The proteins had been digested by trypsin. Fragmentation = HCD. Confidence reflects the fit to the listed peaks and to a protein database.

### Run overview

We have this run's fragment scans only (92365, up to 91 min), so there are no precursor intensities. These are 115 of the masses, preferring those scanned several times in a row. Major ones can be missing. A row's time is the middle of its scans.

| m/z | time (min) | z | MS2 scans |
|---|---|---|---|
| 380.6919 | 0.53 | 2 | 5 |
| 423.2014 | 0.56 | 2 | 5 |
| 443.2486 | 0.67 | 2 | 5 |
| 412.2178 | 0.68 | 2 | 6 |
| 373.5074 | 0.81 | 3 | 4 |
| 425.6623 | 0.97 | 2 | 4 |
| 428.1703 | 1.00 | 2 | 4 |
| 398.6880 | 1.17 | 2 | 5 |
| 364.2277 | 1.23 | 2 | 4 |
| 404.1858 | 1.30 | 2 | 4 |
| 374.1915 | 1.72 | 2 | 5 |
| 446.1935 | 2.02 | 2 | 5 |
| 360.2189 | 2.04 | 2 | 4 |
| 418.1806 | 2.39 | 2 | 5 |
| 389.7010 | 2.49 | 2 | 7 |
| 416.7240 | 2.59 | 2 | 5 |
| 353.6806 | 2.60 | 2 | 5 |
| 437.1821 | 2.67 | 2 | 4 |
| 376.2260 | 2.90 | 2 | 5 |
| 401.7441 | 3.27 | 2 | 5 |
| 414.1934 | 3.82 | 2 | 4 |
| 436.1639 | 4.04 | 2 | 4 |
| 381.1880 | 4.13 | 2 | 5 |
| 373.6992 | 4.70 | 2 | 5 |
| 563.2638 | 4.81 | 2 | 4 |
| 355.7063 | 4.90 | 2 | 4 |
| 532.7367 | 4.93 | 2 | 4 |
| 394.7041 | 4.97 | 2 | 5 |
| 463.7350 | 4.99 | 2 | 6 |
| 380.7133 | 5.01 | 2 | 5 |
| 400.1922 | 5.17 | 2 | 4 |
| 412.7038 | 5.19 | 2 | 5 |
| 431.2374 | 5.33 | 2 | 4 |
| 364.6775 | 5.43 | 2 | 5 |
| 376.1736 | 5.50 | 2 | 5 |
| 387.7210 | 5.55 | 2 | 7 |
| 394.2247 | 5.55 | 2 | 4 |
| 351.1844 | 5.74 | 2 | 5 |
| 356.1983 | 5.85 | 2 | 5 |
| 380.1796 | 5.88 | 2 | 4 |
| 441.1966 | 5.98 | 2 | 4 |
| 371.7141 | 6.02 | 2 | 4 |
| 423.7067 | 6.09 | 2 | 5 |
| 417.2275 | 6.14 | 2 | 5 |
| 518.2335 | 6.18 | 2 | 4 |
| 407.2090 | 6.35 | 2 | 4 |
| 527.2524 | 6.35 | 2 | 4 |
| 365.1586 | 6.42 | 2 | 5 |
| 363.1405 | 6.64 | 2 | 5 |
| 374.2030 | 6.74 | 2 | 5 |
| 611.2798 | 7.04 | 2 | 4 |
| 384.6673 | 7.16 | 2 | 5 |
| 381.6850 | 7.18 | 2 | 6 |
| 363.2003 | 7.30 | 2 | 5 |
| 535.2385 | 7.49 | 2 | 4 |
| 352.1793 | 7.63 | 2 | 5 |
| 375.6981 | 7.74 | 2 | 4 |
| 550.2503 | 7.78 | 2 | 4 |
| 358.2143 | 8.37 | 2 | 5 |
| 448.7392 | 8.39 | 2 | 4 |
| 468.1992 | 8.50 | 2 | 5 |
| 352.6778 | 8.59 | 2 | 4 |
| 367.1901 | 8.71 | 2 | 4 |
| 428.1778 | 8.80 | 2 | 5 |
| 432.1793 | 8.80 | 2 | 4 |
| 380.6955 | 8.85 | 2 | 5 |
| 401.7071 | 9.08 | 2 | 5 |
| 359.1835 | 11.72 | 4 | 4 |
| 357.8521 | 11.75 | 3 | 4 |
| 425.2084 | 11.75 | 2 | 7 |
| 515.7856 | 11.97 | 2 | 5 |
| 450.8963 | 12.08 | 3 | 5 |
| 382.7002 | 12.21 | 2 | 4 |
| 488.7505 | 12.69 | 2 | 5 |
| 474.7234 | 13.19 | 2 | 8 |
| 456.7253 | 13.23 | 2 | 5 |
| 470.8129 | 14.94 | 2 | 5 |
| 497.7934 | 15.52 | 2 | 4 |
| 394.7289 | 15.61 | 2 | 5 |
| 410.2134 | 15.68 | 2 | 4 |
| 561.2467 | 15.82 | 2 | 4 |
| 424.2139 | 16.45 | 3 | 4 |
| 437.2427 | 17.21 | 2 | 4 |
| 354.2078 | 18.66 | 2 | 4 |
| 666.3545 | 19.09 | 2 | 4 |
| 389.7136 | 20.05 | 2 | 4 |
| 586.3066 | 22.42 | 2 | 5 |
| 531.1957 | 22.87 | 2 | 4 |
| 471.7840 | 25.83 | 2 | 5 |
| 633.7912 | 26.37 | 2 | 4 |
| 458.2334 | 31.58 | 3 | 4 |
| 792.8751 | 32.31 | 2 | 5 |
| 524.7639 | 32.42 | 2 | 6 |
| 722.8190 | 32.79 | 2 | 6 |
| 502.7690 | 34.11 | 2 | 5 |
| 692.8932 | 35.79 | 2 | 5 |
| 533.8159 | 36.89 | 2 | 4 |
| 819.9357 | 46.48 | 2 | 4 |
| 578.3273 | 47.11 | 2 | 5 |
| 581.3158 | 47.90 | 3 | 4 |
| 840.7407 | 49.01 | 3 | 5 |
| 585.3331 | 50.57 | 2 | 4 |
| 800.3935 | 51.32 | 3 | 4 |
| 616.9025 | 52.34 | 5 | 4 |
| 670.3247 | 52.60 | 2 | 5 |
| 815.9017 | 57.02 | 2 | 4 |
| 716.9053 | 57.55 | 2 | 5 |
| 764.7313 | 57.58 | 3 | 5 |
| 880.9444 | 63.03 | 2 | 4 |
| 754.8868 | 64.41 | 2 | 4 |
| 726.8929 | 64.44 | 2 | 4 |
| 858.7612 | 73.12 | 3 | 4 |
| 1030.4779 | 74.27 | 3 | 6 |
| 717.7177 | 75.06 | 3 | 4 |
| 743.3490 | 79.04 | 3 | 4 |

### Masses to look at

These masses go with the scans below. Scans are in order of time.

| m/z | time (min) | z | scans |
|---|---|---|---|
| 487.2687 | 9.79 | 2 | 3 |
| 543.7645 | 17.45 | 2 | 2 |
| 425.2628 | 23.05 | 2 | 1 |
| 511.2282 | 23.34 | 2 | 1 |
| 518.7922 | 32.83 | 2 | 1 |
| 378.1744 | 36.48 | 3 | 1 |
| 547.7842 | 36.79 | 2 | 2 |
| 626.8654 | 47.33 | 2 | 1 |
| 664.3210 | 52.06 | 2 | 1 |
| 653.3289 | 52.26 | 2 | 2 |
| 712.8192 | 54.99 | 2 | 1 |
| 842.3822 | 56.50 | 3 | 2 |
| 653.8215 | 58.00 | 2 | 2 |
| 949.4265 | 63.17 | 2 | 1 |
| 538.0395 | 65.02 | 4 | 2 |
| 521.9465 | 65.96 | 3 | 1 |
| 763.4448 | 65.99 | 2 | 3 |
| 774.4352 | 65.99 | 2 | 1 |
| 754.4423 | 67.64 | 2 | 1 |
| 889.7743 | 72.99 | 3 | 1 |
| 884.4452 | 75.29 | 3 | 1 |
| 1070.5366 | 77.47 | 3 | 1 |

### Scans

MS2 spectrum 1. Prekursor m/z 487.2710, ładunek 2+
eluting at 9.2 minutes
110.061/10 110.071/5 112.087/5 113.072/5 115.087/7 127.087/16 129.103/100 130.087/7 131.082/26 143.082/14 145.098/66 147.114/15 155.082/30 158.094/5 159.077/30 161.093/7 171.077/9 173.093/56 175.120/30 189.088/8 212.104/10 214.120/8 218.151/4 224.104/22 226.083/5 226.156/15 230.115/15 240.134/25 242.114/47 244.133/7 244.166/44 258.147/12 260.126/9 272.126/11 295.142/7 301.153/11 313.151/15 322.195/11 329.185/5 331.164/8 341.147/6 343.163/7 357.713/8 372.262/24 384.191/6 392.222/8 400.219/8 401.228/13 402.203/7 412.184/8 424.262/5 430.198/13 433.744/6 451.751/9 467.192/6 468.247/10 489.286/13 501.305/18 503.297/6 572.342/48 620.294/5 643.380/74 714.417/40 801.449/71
Proposed peptide: ATSAAAEKPK (99%)
What each peak is:
  115.087 internal AA-28
  129.103 y1-18
  130.087 y1-17
  131.082 internal SA-28
  143.082 internal AA
  145.098 a2
  147.114 y1
  155.082 b2-18
  159.077 internal SA
  161.093 internal TS-28
  171.077 internal TS-18
  173.093 b2
  189.088 internal TS
  212.104 internal SAA-18
  214.120 internal AAA
  226.156 y2-18
  230.115 internal SAA
  240.134 internal EK-18
  242.114 b3-18
  244.166 y2
  258.147 internal EK
  260.126 b3
  272.126 internal AAE
  301.153 internal SAAA
  313.151 b4-18
  322.195 y6^2
  329.185 internal AEK
  331.164 b4
  343.163 internal AAAE
  357.713 y7^2
  372.262 y3
  384.191 b5-18
  392.222 y8-18^2
  400.219 internal AAEK
  401.228 y8^2
  402.203 b5
  451.751 y9^2
  501.305 y4
  572.342 y5
  643.380 y6
  714.417 y7
  801.449 y8

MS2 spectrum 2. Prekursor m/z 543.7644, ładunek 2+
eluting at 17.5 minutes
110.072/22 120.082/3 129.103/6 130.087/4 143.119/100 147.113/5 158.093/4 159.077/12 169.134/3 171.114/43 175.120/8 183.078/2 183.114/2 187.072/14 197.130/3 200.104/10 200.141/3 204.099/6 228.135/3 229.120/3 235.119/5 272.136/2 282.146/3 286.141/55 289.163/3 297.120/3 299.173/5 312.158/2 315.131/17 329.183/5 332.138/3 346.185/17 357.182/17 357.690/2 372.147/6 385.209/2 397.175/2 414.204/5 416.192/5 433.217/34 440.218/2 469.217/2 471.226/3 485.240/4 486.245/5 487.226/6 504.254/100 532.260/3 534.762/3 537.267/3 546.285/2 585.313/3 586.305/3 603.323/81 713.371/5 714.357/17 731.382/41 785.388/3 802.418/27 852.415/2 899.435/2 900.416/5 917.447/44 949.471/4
Proposed peptide: HPDSIFQDK (90%)
What each peak is:
  110.072 imm H
  120.082 imm F
  129.103 y1-18
  130.087 y1-17
  147.113 y1
  235.119 b2
  332.138 b3-18
  532.260 b5-18
  534.762 p-18^2
  537.267 y4
  852.415 y7
  949.471 y8
Further peaks fit a co-eluting peptide: GIDAQVASGGGR [z=2] - b2 171.114, y1 175.120, b3 286.141, y3 289.163, y4 346.185, y5 433.217, b5 485.240, y6 504.254, y7 603.323, y8 731.382, y9 802.418, y10 917.447

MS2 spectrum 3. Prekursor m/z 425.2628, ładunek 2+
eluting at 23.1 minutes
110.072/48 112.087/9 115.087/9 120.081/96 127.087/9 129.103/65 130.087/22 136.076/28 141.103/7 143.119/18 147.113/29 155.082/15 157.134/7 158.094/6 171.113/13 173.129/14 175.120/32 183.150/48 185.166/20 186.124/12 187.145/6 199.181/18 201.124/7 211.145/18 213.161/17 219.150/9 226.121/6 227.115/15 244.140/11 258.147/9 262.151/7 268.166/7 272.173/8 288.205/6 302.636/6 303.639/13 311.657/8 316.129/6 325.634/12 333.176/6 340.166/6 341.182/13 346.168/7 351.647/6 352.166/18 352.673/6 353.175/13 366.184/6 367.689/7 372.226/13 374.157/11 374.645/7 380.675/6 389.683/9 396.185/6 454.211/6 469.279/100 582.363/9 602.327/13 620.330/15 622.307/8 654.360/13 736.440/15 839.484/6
Proposed peptide: LGPLPPQK (99%)
What each peak is:
  129.103 y1-18
  130.087 y1-17
  143.119 a2
  147.113 y1
  171.113 b2
  258.147 y2-17
  268.166 b3
  372.226 y3
  469.279 y4
  582.363 y5
  736.440 y7

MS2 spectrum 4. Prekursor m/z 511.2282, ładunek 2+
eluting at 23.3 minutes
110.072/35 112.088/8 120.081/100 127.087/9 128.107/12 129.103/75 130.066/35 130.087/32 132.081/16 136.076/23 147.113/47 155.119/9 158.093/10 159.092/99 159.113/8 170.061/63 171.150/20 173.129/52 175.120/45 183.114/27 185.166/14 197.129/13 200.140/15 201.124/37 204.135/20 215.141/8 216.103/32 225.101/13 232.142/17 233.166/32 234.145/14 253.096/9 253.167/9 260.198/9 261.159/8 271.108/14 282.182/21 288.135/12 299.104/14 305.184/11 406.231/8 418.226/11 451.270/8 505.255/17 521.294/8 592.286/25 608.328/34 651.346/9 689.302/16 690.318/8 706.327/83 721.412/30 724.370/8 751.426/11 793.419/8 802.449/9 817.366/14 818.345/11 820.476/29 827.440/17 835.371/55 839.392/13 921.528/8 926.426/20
Proposed peptide: WENSSWGR (99%)
What each peak is:
  112.088 imm R-17
  158.093 y1-17
  159.092 imm W
  175.120 y1
  232.142 y2
  288.135 a2
  418.226 y3
  505.255 y4
  592.286 y5
  689.302 y6-17
  706.327 y6
  817.366 y7-18
  818.345 y7-17
  835.371 y7
Further peaks fit a co-eluting peptide: VTVISTSVSK [z=2] - y1 147.113, b2 201.124, y2 234.145, y5 521.294, y6 608.328, y7 721.412, y9 921.528

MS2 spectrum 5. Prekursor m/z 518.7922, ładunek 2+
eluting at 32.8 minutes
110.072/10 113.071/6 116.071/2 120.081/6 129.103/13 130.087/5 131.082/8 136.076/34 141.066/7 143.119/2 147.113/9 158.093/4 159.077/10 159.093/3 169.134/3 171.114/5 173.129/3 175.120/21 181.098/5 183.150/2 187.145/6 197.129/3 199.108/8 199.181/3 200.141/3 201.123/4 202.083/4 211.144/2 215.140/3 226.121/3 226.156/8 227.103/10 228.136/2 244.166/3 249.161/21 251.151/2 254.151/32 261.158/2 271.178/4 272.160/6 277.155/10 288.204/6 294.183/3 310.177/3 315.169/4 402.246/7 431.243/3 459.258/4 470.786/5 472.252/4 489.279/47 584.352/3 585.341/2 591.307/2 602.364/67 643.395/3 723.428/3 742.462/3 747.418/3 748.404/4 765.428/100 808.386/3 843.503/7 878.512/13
Proposed peptide: GTIYLSNIR (98%)
What each peak is:
  131.082 a2
  136.076 imm Y
  141.066 b2-18
  158.093 y1-17
  159.077 b2
  173.129 internal LS-28
  175.120 y1
  187.145 internal TI-28
  197.129 internal TI-18
  200.141 internal NI-28
  201.123 internal LS
  202.083 internal SN
  215.140 internal TI
  228.136 internal NI
  244.166 a3
  249.161 internal IY-28
  254.151 b3-18
  271.178 y2-17
  272.160 b3
  277.155 internal IY
  288.204 y2
  315.169 internal LSN
  402.246 y3
  431.243 y7-17^2
  472.252 y4-17
  489.279 y4
  584.352 y5-18
  585.341 y5-17
  602.364 y5
  747.418 y6-18
  748.404 y6-17
  765.428 y6
  878.512 y7

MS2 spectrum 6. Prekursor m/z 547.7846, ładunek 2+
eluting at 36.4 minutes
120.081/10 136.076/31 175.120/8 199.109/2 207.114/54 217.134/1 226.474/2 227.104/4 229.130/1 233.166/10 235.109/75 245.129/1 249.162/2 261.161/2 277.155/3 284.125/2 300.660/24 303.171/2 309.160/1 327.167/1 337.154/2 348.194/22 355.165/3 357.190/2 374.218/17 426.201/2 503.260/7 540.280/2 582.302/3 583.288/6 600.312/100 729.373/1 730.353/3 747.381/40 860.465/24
Proposed peptide: AYLFPEGAAR (99%)
What each peak is:
  120.081 imm F
  136.076 imm Y
  175.120 y1
  199.109 internal PE-28
  207.114 a2
  217.134 internal FP-28
  227.104 internal PE
  229.130 y2-17
  233.166 internal LF-28
  235.109 b2
  245.129 internal FP
  249.162 internal YL-28
  261.161 internal LF
  277.155 internal YL
  284.125 internal PEG
  300.660 y6^2
  348.194 b3
  355.165 internal PEGA
  357.190 y4-17
  374.218 y4
  426.201 internal PEGAA
  503.260 y5
  582.302 y6-18
  583.288 y6-17
  600.312 y6
  729.373 y7-18
  730.353 y7-17
  747.381 y7
  860.465 y8

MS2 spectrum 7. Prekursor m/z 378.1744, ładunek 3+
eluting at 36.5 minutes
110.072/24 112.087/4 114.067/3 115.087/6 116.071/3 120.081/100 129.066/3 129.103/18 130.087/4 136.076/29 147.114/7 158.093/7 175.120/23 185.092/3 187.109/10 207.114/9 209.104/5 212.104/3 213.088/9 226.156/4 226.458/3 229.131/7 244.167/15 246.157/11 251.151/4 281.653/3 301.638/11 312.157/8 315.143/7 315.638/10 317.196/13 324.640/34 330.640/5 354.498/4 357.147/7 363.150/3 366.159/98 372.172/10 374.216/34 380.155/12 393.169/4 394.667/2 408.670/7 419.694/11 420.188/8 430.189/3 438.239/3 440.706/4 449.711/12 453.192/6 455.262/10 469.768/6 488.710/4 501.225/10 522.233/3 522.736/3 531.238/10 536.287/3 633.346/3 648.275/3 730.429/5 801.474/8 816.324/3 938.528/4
Proposed peptide: AYLFPEGAAR with a calcium ion in place of two protons (+37.947 Da) (unlocalised) (90%)
What each peak is:
  112.087 imm R-17
  120.081 imm F
  136.076 imm Y
  158.093 y1-17
  175.120 y1
  207.114 a2
  229.131 y2-17
  246.157 y2
  317.196 y3
  354.498 y9^3
  372.172 p-18^3
  374.216 y4
  393.169 y7^2
  440.706 y8-18^2
  449.711 y8^2
  522.233 y9-18^2
  522.736 y9-17^2
  531.238 y9^2
  816.324 b7

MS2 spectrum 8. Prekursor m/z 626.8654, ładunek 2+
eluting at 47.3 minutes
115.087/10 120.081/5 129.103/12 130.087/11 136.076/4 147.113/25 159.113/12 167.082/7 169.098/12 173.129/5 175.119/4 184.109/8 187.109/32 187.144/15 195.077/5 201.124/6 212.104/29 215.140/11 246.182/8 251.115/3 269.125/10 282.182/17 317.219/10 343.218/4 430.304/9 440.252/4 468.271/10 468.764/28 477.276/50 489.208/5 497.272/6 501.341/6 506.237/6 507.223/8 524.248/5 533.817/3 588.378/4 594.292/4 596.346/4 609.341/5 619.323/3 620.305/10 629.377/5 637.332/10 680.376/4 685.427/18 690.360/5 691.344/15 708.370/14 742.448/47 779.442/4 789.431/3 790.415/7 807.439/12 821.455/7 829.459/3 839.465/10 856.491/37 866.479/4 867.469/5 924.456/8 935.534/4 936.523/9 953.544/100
Proposed peptide: VSIPNGPSALAVK (99%)
What each peak is:
  129.103 y1-18
  130.087 y1-17
  147.113 y1
  159.113 a2
  169.098 b2-18
  173.129 internal SI-28
  184.109 internal PN-28
  187.109 b2
  201.124 internal SI
  212.104 internal PN
  246.182 y2
  269.125 internal PNG
  282.182 b3-18
  317.219 y3
  343.218 y7^2
  430.304 y4
  440.252 internal PSALA
  468.271 y10-18^2
  468.764 y10-17^2
  477.276 y10^2
  501.341 y5
  524.248 internal PNGPSA
  533.817 y11^2
  588.378 y6
  685.427 y7
  742.448 y8
  839.465 y9-17
  856.491 y9
  935.534 y10-18
  936.523 b10
  953.544 y10

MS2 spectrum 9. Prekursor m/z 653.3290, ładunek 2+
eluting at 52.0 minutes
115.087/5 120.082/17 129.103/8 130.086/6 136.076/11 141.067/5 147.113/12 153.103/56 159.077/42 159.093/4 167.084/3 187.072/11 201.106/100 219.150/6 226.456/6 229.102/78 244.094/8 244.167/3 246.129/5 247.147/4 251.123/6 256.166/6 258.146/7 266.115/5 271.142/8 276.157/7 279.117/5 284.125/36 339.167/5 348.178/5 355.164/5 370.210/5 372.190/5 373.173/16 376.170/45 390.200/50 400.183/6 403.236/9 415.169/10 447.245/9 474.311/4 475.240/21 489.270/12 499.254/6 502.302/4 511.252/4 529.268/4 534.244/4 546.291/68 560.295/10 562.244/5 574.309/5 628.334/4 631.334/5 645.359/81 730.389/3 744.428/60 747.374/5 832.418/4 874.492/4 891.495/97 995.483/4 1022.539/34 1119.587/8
Proposed peptide: DAPMFVVGVNEK (99%)
What each peak is:
  120.082 imm F
  129.103 y1-18
  130.086 y1-17
  147.113 y1
  159.077 a2
  187.072 b2
  201.106 internal PM-28
  219.150 internal FV-28
  229.102 internal PM
  244.094 internal NE
  247.147 internal FV
  251.123 internal MF-28
  256.166 internal VVG
  258.146 y2-18
  266.115 b3-18
  271.142 internal GVN
  276.157 y2
  279.117 internal MF
  284.125 b3
  370.210 internal VGVN
  372.190 y3-18
  373.173 y3-17
  376.170 internal PMF
  390.200 y3
  400.183 internal GVNE
  403.236 internal FVVG
  415.169 b4
  475.240 internal PMFV
  489.270 y4
  529.268 y5-17
  546.291 y5
  560.295 y10^2
  574.309 internal PMFVV
  628.334 y6-17
  631.334 internal PMFVVG
  645.359 y6
  744.428 y7
  891.495 y8
  1022.539 y9
  1119.587 y10

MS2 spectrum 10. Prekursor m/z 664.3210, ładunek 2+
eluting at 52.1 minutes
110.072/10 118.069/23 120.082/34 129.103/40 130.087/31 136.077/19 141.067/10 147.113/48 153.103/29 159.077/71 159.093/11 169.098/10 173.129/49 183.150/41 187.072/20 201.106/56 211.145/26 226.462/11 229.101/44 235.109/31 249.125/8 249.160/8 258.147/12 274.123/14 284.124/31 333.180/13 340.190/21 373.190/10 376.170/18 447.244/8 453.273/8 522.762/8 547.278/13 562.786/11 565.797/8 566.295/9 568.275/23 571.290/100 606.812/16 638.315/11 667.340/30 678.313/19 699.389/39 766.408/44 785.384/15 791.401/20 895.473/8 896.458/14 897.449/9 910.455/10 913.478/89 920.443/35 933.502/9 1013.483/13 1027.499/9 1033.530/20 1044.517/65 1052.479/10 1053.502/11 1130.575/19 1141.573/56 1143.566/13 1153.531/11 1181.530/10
Against scan 9, the neutral mass is about 21.98 Da heavier. The peaks in common include scan 9's b2, b3 and y1. Shifted by that mass: that scan's y5 to 568.275, y6 to 667.340, y7 to 766.408, y8 to 913.478, y9 to 1044.517.
Proposed peptide: DAPMFVVGVNEK with a sodium ion in place of a proton (+21.982 Da) (unlocalised) (90%)
What each peak is:
  120.082 imm F
  129.103 y1-18
  130.087 y1-17
  147.113 y1
  159.077 a2
  169.098 internal AP
  187.072 b2
  201.106 internal PM-28
  229.101 internal PM
  284.124 b3
  376.170 internal PMF
  522.762 y9^2
  568.275 y5
  571.290 y10^2
  606.812 y11^2
  667.340 y6
  766.408 y7
  895.473 y8-18
  896.458 y8-17
  913.478 y8
  1013.483 b10-17
  1027.499 y9-17
  1044.517 y9
  1141.573 y10
  1153.531 a11
  1181.530 b11

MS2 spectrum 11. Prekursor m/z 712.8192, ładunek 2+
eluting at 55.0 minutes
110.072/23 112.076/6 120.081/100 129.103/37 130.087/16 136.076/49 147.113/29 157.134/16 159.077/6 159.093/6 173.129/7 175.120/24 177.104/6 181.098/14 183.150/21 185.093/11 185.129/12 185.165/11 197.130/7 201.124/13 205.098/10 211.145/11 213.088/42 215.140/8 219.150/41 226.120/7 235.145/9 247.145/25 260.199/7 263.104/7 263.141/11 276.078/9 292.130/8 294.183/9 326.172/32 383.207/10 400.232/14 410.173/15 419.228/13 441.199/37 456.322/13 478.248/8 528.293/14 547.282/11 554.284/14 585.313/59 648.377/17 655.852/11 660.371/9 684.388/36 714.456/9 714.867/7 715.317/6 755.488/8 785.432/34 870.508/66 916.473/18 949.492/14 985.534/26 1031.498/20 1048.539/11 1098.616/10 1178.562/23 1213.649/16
Proposed peptide: no reliable match
Part of the spectrum fits: VFFDMTVGGAPAGR [z=2] - y1 175.120, b2 247.145, y4 400.232, y6 528.293, y7 585.313, y9 785.432, y10 916.473, y11 1031.498, y12 1178.562

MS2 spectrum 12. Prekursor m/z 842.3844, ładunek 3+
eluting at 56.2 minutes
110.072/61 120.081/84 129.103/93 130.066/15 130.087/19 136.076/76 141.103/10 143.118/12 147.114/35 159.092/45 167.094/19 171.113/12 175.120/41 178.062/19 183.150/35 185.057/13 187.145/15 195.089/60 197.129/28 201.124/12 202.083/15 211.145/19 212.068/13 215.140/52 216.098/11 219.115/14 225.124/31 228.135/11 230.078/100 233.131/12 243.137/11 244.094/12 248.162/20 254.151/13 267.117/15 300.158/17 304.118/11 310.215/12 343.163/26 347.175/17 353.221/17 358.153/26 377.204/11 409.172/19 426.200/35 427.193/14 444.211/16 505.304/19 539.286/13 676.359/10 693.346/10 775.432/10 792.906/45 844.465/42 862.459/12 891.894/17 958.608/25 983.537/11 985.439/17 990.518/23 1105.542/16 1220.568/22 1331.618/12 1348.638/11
Proposed peptide: DNLTLWTSDMQDDGADEIKETK (99%)
What each peak is:
  129.103 y1-18
  130.087 y1-17
  147.114 y1
  159.092 imm W
  202.083 a2
  212.068 b2-18
  230.078 b2
  244.094 internal DGA
  248.162 y2
  304.118 internal TSD
  343.163 b3
  377.204 y3
  426.200 b4-18
  444.211 b4
  505.304 y4
  539.286 b5-18
  862.459 y7
  891.894 y16^2
  990.518 y9
  1105.542 y10
  1220.568 y11
  1348.638 y12

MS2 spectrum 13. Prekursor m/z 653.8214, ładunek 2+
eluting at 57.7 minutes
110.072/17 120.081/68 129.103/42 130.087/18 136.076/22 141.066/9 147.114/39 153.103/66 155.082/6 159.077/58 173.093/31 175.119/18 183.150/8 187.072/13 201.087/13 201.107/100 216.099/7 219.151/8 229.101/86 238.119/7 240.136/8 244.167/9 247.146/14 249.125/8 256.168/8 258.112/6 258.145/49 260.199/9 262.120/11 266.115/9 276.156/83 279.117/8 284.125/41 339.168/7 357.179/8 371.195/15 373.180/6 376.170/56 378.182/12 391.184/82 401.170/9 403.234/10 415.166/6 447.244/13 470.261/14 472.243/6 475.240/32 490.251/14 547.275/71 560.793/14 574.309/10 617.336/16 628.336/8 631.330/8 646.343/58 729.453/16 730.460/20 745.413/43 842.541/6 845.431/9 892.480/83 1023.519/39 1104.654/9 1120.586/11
Compared with scan 9, this peptide measures about 0.98 Da heavier. The peaks in common include scan 9's b2, b3, b4, y1 and y2. Moved by the same mass: that scan's y3 to 391.184, y4 to 490.251, y5 to 547.275, y6 to 646.343, y7 to 745.413.
Proposed peptide: DAPMFVVGVN[+0.9840]EK (99%)
What each peak is:
  120.081 imm F
  129.103 y1-18
  130.087 y1-17
  147.114 y1
  159.077 a2
  187.072 b2
  201.107 internal PM-28
  219.151 internal FV-28
  229.101 internal PM
  247.146 internal FV
  256.168 internal VVG
  258.145 y2-18
  266.115 b3-18
  276.156 y2
  279.117 internal MF
  284.125 b3
  371.195 internal VGVN[+0.9840]
  376.170 internal PMF
  391.184 y3
  401.170 internal GVN[+0.9840]E
  403.234 internal FVVG
  415.166 b4
  472.243 y4-18
  475.240 internal PMFV
  490.251 y4
  547.275 y5
  560.793 y10^2
  574.309 internal PMFVV
  628.336 y6-18
  631.330 internal PMFVVG
  646.343 y6
  745.413 y7
  892.480 y8
  1023.519 y9
  1120.586 y10

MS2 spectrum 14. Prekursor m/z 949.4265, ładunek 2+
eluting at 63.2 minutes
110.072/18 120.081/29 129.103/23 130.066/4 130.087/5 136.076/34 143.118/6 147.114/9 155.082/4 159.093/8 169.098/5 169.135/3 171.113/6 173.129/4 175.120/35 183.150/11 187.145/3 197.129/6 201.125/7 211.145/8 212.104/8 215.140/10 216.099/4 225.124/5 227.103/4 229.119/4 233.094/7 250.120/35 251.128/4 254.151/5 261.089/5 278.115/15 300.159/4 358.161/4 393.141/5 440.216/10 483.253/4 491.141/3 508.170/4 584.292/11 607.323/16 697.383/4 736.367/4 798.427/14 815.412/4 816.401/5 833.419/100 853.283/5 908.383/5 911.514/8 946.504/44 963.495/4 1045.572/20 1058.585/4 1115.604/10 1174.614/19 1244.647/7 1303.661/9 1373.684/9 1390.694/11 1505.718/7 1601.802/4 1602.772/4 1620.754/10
Proposed peptide: NYDN[+0.9840]SEEVLPEGFLDR (99%)
What each peak is:
  120.081 imm F
  136.076 imm Y
  175.120 y1
  183.150 internal LP-28
  201.125 internal EV-28
  211.145 internal LP
  227.103 internal PE
  229.119 internal EV
  250.120 a2
  261.089 b2-17
  278.115 b2
  358.161 internal EEV
  393.141 b3
  491.141 b4-17
  508.170 b4
  607.323 y5
  736.367 y6
  815.412 y7-18
  833.419 y7
  853.283 b7
  946.504 y8
  1045.572 y9
  1174.614 y10
  1303.661 y11
  1390.694 y12
  1505.718 y13
  1620.754 y14

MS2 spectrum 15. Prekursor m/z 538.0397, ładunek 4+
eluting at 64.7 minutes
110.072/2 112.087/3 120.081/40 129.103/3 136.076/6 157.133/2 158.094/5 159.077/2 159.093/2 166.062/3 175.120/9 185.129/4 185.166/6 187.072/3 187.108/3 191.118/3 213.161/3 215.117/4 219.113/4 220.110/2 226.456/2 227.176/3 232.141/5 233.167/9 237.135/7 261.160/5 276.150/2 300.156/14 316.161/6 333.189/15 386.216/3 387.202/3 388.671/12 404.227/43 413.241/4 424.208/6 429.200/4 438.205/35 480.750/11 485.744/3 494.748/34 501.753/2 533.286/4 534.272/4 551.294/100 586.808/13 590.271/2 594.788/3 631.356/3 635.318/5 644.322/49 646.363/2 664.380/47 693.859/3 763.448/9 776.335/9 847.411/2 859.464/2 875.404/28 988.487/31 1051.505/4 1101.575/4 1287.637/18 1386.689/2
Proposed peptide: VHTDHGEVILADVVLFATGR (99%)
What each peak is:
  110.072 imm H
  112.087 imm R-17
  120.081 imm F
  157.133 internal LA-28
  158.094 y1-17
  159.077 internal TG
  175.120 y1
  185.129 internal LA
  185.166 internal VI-28
  187.072 internal GE
  191.118 internal FA-28
  213.161 internal VI
  215.117 y2-17
  219.113 internal FA
  227.176 internal IL
  232.141 y2
  233.167 internal LF-28
  237.135 b2
  261.160 internal LF
  276.150 y5^2
  300.156 internal LAD
  316.161 y3-17
  333.189 y3
  386.216 y4-18
  387.202 y4-17
  388.671 b7^2
  404.227 y4
  413.241 internal ILAD
  429.200 b8-18^2
  438.205 b8^2
  485.744 b9-18^2
  494.748 b9^2
  533.286 y5-18
  534.272 y5-17
  551.294 y5
  586.808 b11^2
  590.271 b5
  635.318 b12-18^2
  644.322 b12^2
  646.363 y6-18
  664.380 y6
  693.859 b13^2
  763.448 y7
  776.335 b7
  847.411 a8
  875.404 b8
  988.487 b9
  1101.575 b10
  1287.637 b12

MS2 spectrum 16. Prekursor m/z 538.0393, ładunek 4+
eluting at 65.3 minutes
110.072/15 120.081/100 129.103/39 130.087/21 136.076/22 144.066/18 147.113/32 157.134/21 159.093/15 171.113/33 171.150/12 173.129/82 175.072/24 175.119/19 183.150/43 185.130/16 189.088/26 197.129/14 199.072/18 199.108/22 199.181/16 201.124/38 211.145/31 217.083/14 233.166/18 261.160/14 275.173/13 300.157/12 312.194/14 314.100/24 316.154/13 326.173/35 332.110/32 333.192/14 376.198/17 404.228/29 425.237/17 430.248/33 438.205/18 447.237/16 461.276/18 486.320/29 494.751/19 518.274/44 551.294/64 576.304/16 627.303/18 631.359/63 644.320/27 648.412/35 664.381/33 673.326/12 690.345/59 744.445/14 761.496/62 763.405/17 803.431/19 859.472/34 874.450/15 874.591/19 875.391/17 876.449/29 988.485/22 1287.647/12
The same precursor as scan 15. The peaks in common include scan 15's b9^2, b12, b12^2, y1, y3, y4, y5 and y6.
Proposed peptide: VHTDHGEVILADVVLFATGR (90%)
What each peak is:
  110.072 imm H
  120.081 imm F
  175.119 y1
  300.157 internal LAD
  333.192 y3
  404.228 y4
  438.205 b8^2
  494.751 b9^2
  551.294 y5
  644.320 b12^2
  664.381 y6
  875.391 b8
  988.485 b9
  1287.647 b12
Further peaks fit a co-eluting peptide: DSPLDVIAINDTGGVK [z=3] - y1 147.113, y5 461.276, y6 576.304, b6 627.303, y7 690.345, y8 803.431

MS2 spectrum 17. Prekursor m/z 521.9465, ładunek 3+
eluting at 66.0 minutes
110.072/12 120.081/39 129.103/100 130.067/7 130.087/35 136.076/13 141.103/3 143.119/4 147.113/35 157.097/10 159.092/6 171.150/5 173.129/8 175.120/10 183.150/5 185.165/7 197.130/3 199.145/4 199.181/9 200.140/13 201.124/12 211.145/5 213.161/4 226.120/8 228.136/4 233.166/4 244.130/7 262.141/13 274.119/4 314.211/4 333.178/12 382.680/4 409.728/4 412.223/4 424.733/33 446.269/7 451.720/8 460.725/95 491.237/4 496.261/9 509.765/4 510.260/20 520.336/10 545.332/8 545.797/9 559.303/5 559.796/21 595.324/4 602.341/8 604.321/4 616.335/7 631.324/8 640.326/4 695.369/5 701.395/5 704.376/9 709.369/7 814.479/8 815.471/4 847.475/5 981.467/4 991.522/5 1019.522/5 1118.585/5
Proposed peptide: GVSLLLPSDVVIADK, carrying a calcium ion in place of two protons (+37.947 Da) at an undetermined site (90%)
What each peak is:
  129.103 a2
  130.087 y1-17
  147.113 y1
  157.097 b2
  226.120 b3-18
  244.130 b3
  262.141 y2
  314.211 internal SLL
  333.178 y3
  446.269 y4
  491.237 y9^2
  545.332 y5
  595.324 y11-18^2
  604.321 y11^2
  695.369 y13-18^2
  704.376 y13^2
  981.467 y9
  991.522 a10
  1019.522 b10
  1118.585 b11

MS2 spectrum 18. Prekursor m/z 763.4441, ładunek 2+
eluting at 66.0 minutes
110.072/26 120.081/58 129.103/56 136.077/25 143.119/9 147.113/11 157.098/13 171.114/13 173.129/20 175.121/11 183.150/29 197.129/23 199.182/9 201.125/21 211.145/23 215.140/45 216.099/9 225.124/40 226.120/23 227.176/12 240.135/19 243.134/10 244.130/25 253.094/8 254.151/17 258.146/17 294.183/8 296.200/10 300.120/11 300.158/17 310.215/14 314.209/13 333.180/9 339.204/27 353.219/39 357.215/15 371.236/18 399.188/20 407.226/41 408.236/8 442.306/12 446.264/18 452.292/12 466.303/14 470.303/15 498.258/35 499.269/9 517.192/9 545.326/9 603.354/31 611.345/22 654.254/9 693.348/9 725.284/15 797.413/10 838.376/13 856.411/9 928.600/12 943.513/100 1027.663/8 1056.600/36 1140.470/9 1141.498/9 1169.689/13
Compared with scan 17, this peptide measures about 37.94 Da lighter. Recurring here: that scan's b2, b3, y1, y3, y4 and y5. Moved by the same mass: scan 17's y9 to 943.513.
Proposed peptide: GVSLLLPSDVVIADK (99%)
What each peak is:
  129.103 a2
  147.113 y1
  157.098 b2
  226.120 b3-18
  244.130 b3
  296.200 internal SLL-18
  300.120 internal PSD
  300.158 internal IAD
  314.209 internal SLL
  333.180 y3
  339.204 b4-18
  357.215 b4
  399.188 internal PSDV
  442.306 a5
  446.264 y4
  452.292 b5-18
  470.303 b5
  498.258 internal PSDVV
  545.326 y5
  611.345 internal PSDVVI
  943.513 y9
  1056.600 y10
  1169.689 y11

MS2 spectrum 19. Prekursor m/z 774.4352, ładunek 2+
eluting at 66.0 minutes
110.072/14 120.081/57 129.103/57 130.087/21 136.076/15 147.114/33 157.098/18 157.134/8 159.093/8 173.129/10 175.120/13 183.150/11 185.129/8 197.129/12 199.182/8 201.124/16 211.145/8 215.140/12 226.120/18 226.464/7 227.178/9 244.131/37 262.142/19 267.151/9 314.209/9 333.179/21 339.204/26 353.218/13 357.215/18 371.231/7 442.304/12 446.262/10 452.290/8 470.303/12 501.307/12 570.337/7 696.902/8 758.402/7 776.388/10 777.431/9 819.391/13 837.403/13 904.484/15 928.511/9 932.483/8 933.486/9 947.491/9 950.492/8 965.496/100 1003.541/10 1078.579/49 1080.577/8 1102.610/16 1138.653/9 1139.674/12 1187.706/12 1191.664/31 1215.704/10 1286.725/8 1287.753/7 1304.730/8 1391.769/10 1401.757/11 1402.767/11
Compared with scan 18, this peptide measures about 21.98 Da heavier. Recurring here: that scan's b2, b3, b4, b5, y1, y3 and y4. Shifted by that mass: scan 18's y9 to 965.496, y10 to 1078.579, y11 to 1191.664.
Proposed peptide: GVSLLLPSDVVIADK and a sodium ion in place of a proton (+21.982 Da), position not fixed by the fragments (90%)
What each peak is:
  129.103 a2
  130.087 y1-17
  147.114 y1
  157.098 b2
  157.134 internal IA-28
  173.129 internal SL-28
  183.150 internal LP-28
  185.129 internal IA
  199.182 internal LL-28
  201.124 internal SL
  211.145 internal LP
  226.120 b3-18
  227.178 internal LL
  244.131 b3
  262.142 y2
  314.209 internal SLL
  333.179 y3
  339.204 b4-18
  357.215 b4
  442.304 a5
  446.262 y4
  452.290 b5-18
  470.303 b5
  904.484 b9
  947.491 y9-18
  965.496 y9
  1003.541 b10
  1078.579 y10
  1102.610 b11
  1187.706 a12
  1191.664 y11
  1215.704 b12
  1286.725 b13
  1391.769 y13
  1401.757 b14
  1402.767 b14 13C

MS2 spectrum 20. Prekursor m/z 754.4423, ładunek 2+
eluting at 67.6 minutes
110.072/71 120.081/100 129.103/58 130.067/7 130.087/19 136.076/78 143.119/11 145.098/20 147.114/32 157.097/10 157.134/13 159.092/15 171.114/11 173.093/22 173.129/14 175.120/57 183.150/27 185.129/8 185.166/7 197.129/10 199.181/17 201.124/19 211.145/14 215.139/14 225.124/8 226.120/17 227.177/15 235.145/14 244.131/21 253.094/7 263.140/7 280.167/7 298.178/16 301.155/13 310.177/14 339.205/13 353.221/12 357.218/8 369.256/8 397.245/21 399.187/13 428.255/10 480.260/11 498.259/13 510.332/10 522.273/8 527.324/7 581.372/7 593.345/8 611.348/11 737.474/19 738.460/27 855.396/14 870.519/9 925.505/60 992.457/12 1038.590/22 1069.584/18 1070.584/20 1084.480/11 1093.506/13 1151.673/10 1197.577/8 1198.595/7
Proposed peptide: GVSLLLPSDVVIAD[-18.0106]K (45%); else GVSLLLPS[-18.0106]DVVIADK (5%)
The site of the modification is ambiguous.
What each peak is under the best match:
  129.103 a2
  130.087 y1-17
  147.114 y1
  157.097 b2
  226.120 b3-18
  244.131 b3
  280.167 internal LPS-18
  298.178 internal LPS
  339.205 b4-18
  357.218 b4
  399.187 internal PSDV
  428.255 y4
  498.259 internal PSDVV
  527.324 y5
  611.348 internal PSDVVI
  925.505 y9
  1038.590 y10
  1151.673 y11

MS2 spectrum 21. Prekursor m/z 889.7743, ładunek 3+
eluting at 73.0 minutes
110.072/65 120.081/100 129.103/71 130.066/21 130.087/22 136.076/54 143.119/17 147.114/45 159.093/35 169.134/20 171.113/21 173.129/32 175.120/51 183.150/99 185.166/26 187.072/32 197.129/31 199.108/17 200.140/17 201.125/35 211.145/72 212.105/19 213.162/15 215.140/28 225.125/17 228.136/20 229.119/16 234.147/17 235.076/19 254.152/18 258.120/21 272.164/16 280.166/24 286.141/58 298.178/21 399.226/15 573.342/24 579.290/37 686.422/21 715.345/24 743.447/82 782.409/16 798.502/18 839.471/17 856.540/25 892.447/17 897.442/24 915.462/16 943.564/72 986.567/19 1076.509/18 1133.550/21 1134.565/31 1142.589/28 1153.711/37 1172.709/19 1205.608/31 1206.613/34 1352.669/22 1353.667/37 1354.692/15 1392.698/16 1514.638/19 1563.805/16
Proposed peptide: M[+15.9949]SPAIDHLDAMDSNPLSLGLAVVER (60%); else MSPAIDHLDAM[+15.9949]DSNPLSLGLAVVER (25%)
The site of the modification is ambiguous.
What each peak is under the best match:
  110.072 imm H
  175.120 y1
  235.076 b2
  280.166 internal PLS-18
  298.178 internal PLS
  399.226 internal AVVE
  573.342 y5
  686.422 y6
  743.447 y7
  856.540 y8
  943.564 y9
  1153.711 y11
  1514.638 b14

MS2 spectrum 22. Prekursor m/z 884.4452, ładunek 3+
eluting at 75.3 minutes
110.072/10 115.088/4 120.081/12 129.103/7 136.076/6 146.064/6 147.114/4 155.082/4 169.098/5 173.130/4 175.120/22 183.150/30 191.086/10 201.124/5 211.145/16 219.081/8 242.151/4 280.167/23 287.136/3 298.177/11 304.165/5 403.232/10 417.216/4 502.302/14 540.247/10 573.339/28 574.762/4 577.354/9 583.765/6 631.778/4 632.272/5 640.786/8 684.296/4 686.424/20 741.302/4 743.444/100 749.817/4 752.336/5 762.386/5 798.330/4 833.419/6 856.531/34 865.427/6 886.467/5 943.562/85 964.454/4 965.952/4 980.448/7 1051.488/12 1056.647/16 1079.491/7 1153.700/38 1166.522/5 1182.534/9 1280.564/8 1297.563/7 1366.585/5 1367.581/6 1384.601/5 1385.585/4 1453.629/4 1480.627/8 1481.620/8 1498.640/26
Proposed peptide: MSPAIDHLDAMDSNPLSLGLAVVER (99%)
What each peak is:
  110.072 imm H
  169.098 internal PA
  173.130 internal LS-28
  175.120 y1
  183.150 internal PL-28
  191.086 a2
  201.124 internal LS
  211.145 internal PL
  219.081 b2
  242.151 internal GLA
  280.167 internal PLS-18
  287.136 y2-17
  298.177 internal PLS
  304.165 y2
  403.232 y3
  502.302 y4
  573.339 y5
  577.354 y11^2
  686.424 y6
  743.444 y7
  749.817 b14^2
  856.531 y8
  865.427 b8
  943.562 y9
  980.448 b9
  1051.488 b10
  1056.647 y10
  1153.700 y11
  1182.534 b11
  1297.563 b12
  1366.585 b13-18
  1367.581 b13-18 13C
  1384.601 b13
  1480.627 b14-18
  1481.620 b14-17
  1498.640 b14

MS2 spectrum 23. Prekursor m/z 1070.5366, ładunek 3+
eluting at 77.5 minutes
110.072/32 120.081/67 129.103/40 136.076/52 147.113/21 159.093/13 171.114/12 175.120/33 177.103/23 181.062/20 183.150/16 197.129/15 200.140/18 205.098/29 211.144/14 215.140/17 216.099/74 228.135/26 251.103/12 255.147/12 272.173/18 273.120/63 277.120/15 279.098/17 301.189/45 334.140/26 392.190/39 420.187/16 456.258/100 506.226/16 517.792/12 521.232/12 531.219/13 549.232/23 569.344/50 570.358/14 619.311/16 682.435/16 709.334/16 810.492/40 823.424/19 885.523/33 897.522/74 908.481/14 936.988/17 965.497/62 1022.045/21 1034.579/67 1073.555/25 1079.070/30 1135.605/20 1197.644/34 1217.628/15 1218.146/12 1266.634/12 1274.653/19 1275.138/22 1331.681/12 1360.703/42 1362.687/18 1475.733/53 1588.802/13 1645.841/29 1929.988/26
Proposed peptide: no confident match

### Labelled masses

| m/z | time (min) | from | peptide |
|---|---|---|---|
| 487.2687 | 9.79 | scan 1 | ATSAAAEKPK |
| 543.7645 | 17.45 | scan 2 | HPDSIFQDK |
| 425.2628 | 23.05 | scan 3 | LGPLPPQK |
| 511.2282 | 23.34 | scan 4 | WENSSWGR |
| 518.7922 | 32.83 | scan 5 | GTIYLSNIR |
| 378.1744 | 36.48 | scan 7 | AYLFPEGAAR plus a calcium ion in place of two protons (+37.947 Da), site not determined |
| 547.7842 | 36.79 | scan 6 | AYLFPEGAAR |
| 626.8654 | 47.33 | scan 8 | VSIPNGPSALAVK |
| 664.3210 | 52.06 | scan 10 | DAPMFVVGVNEK, carrying a sodium ion in place of a proton (+21.982 Da) at an undetermined site |
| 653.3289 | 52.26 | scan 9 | DAPMFVVGVNEK |
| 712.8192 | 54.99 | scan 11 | unassigned |
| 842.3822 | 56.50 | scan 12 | DNLTLWTSDMQDDGADEIKETK |
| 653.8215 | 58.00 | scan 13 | DAPMFVVGVN[+0.9840]EK |
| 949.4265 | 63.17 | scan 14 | NYDN[+0.9840]SEEVLPEGFLDR |
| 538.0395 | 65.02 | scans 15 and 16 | VHTDHGEVILADVVLFATGR |
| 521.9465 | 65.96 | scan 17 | GVSLLLPSDVVIADK plus a calcium ion in place of two protons (+37.947 Da), site not determined |
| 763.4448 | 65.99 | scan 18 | GVSLLLPSDVVIADK |
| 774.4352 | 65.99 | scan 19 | GVSLLLPSDVVIADK plus a sodium ion in place of a proton (+21.982 Da), site not determined |
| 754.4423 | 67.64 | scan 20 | GVSLLLPSDVVIAD[-18.0106]K (only a guess) |
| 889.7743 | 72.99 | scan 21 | M[+15.9949]SPAIDHLDAMDSNPLSLGLAVVER (site uncertain) |
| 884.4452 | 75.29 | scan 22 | MSPAIDHLDAMDSNPLSLGLAVVER |
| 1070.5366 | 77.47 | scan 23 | unassigned |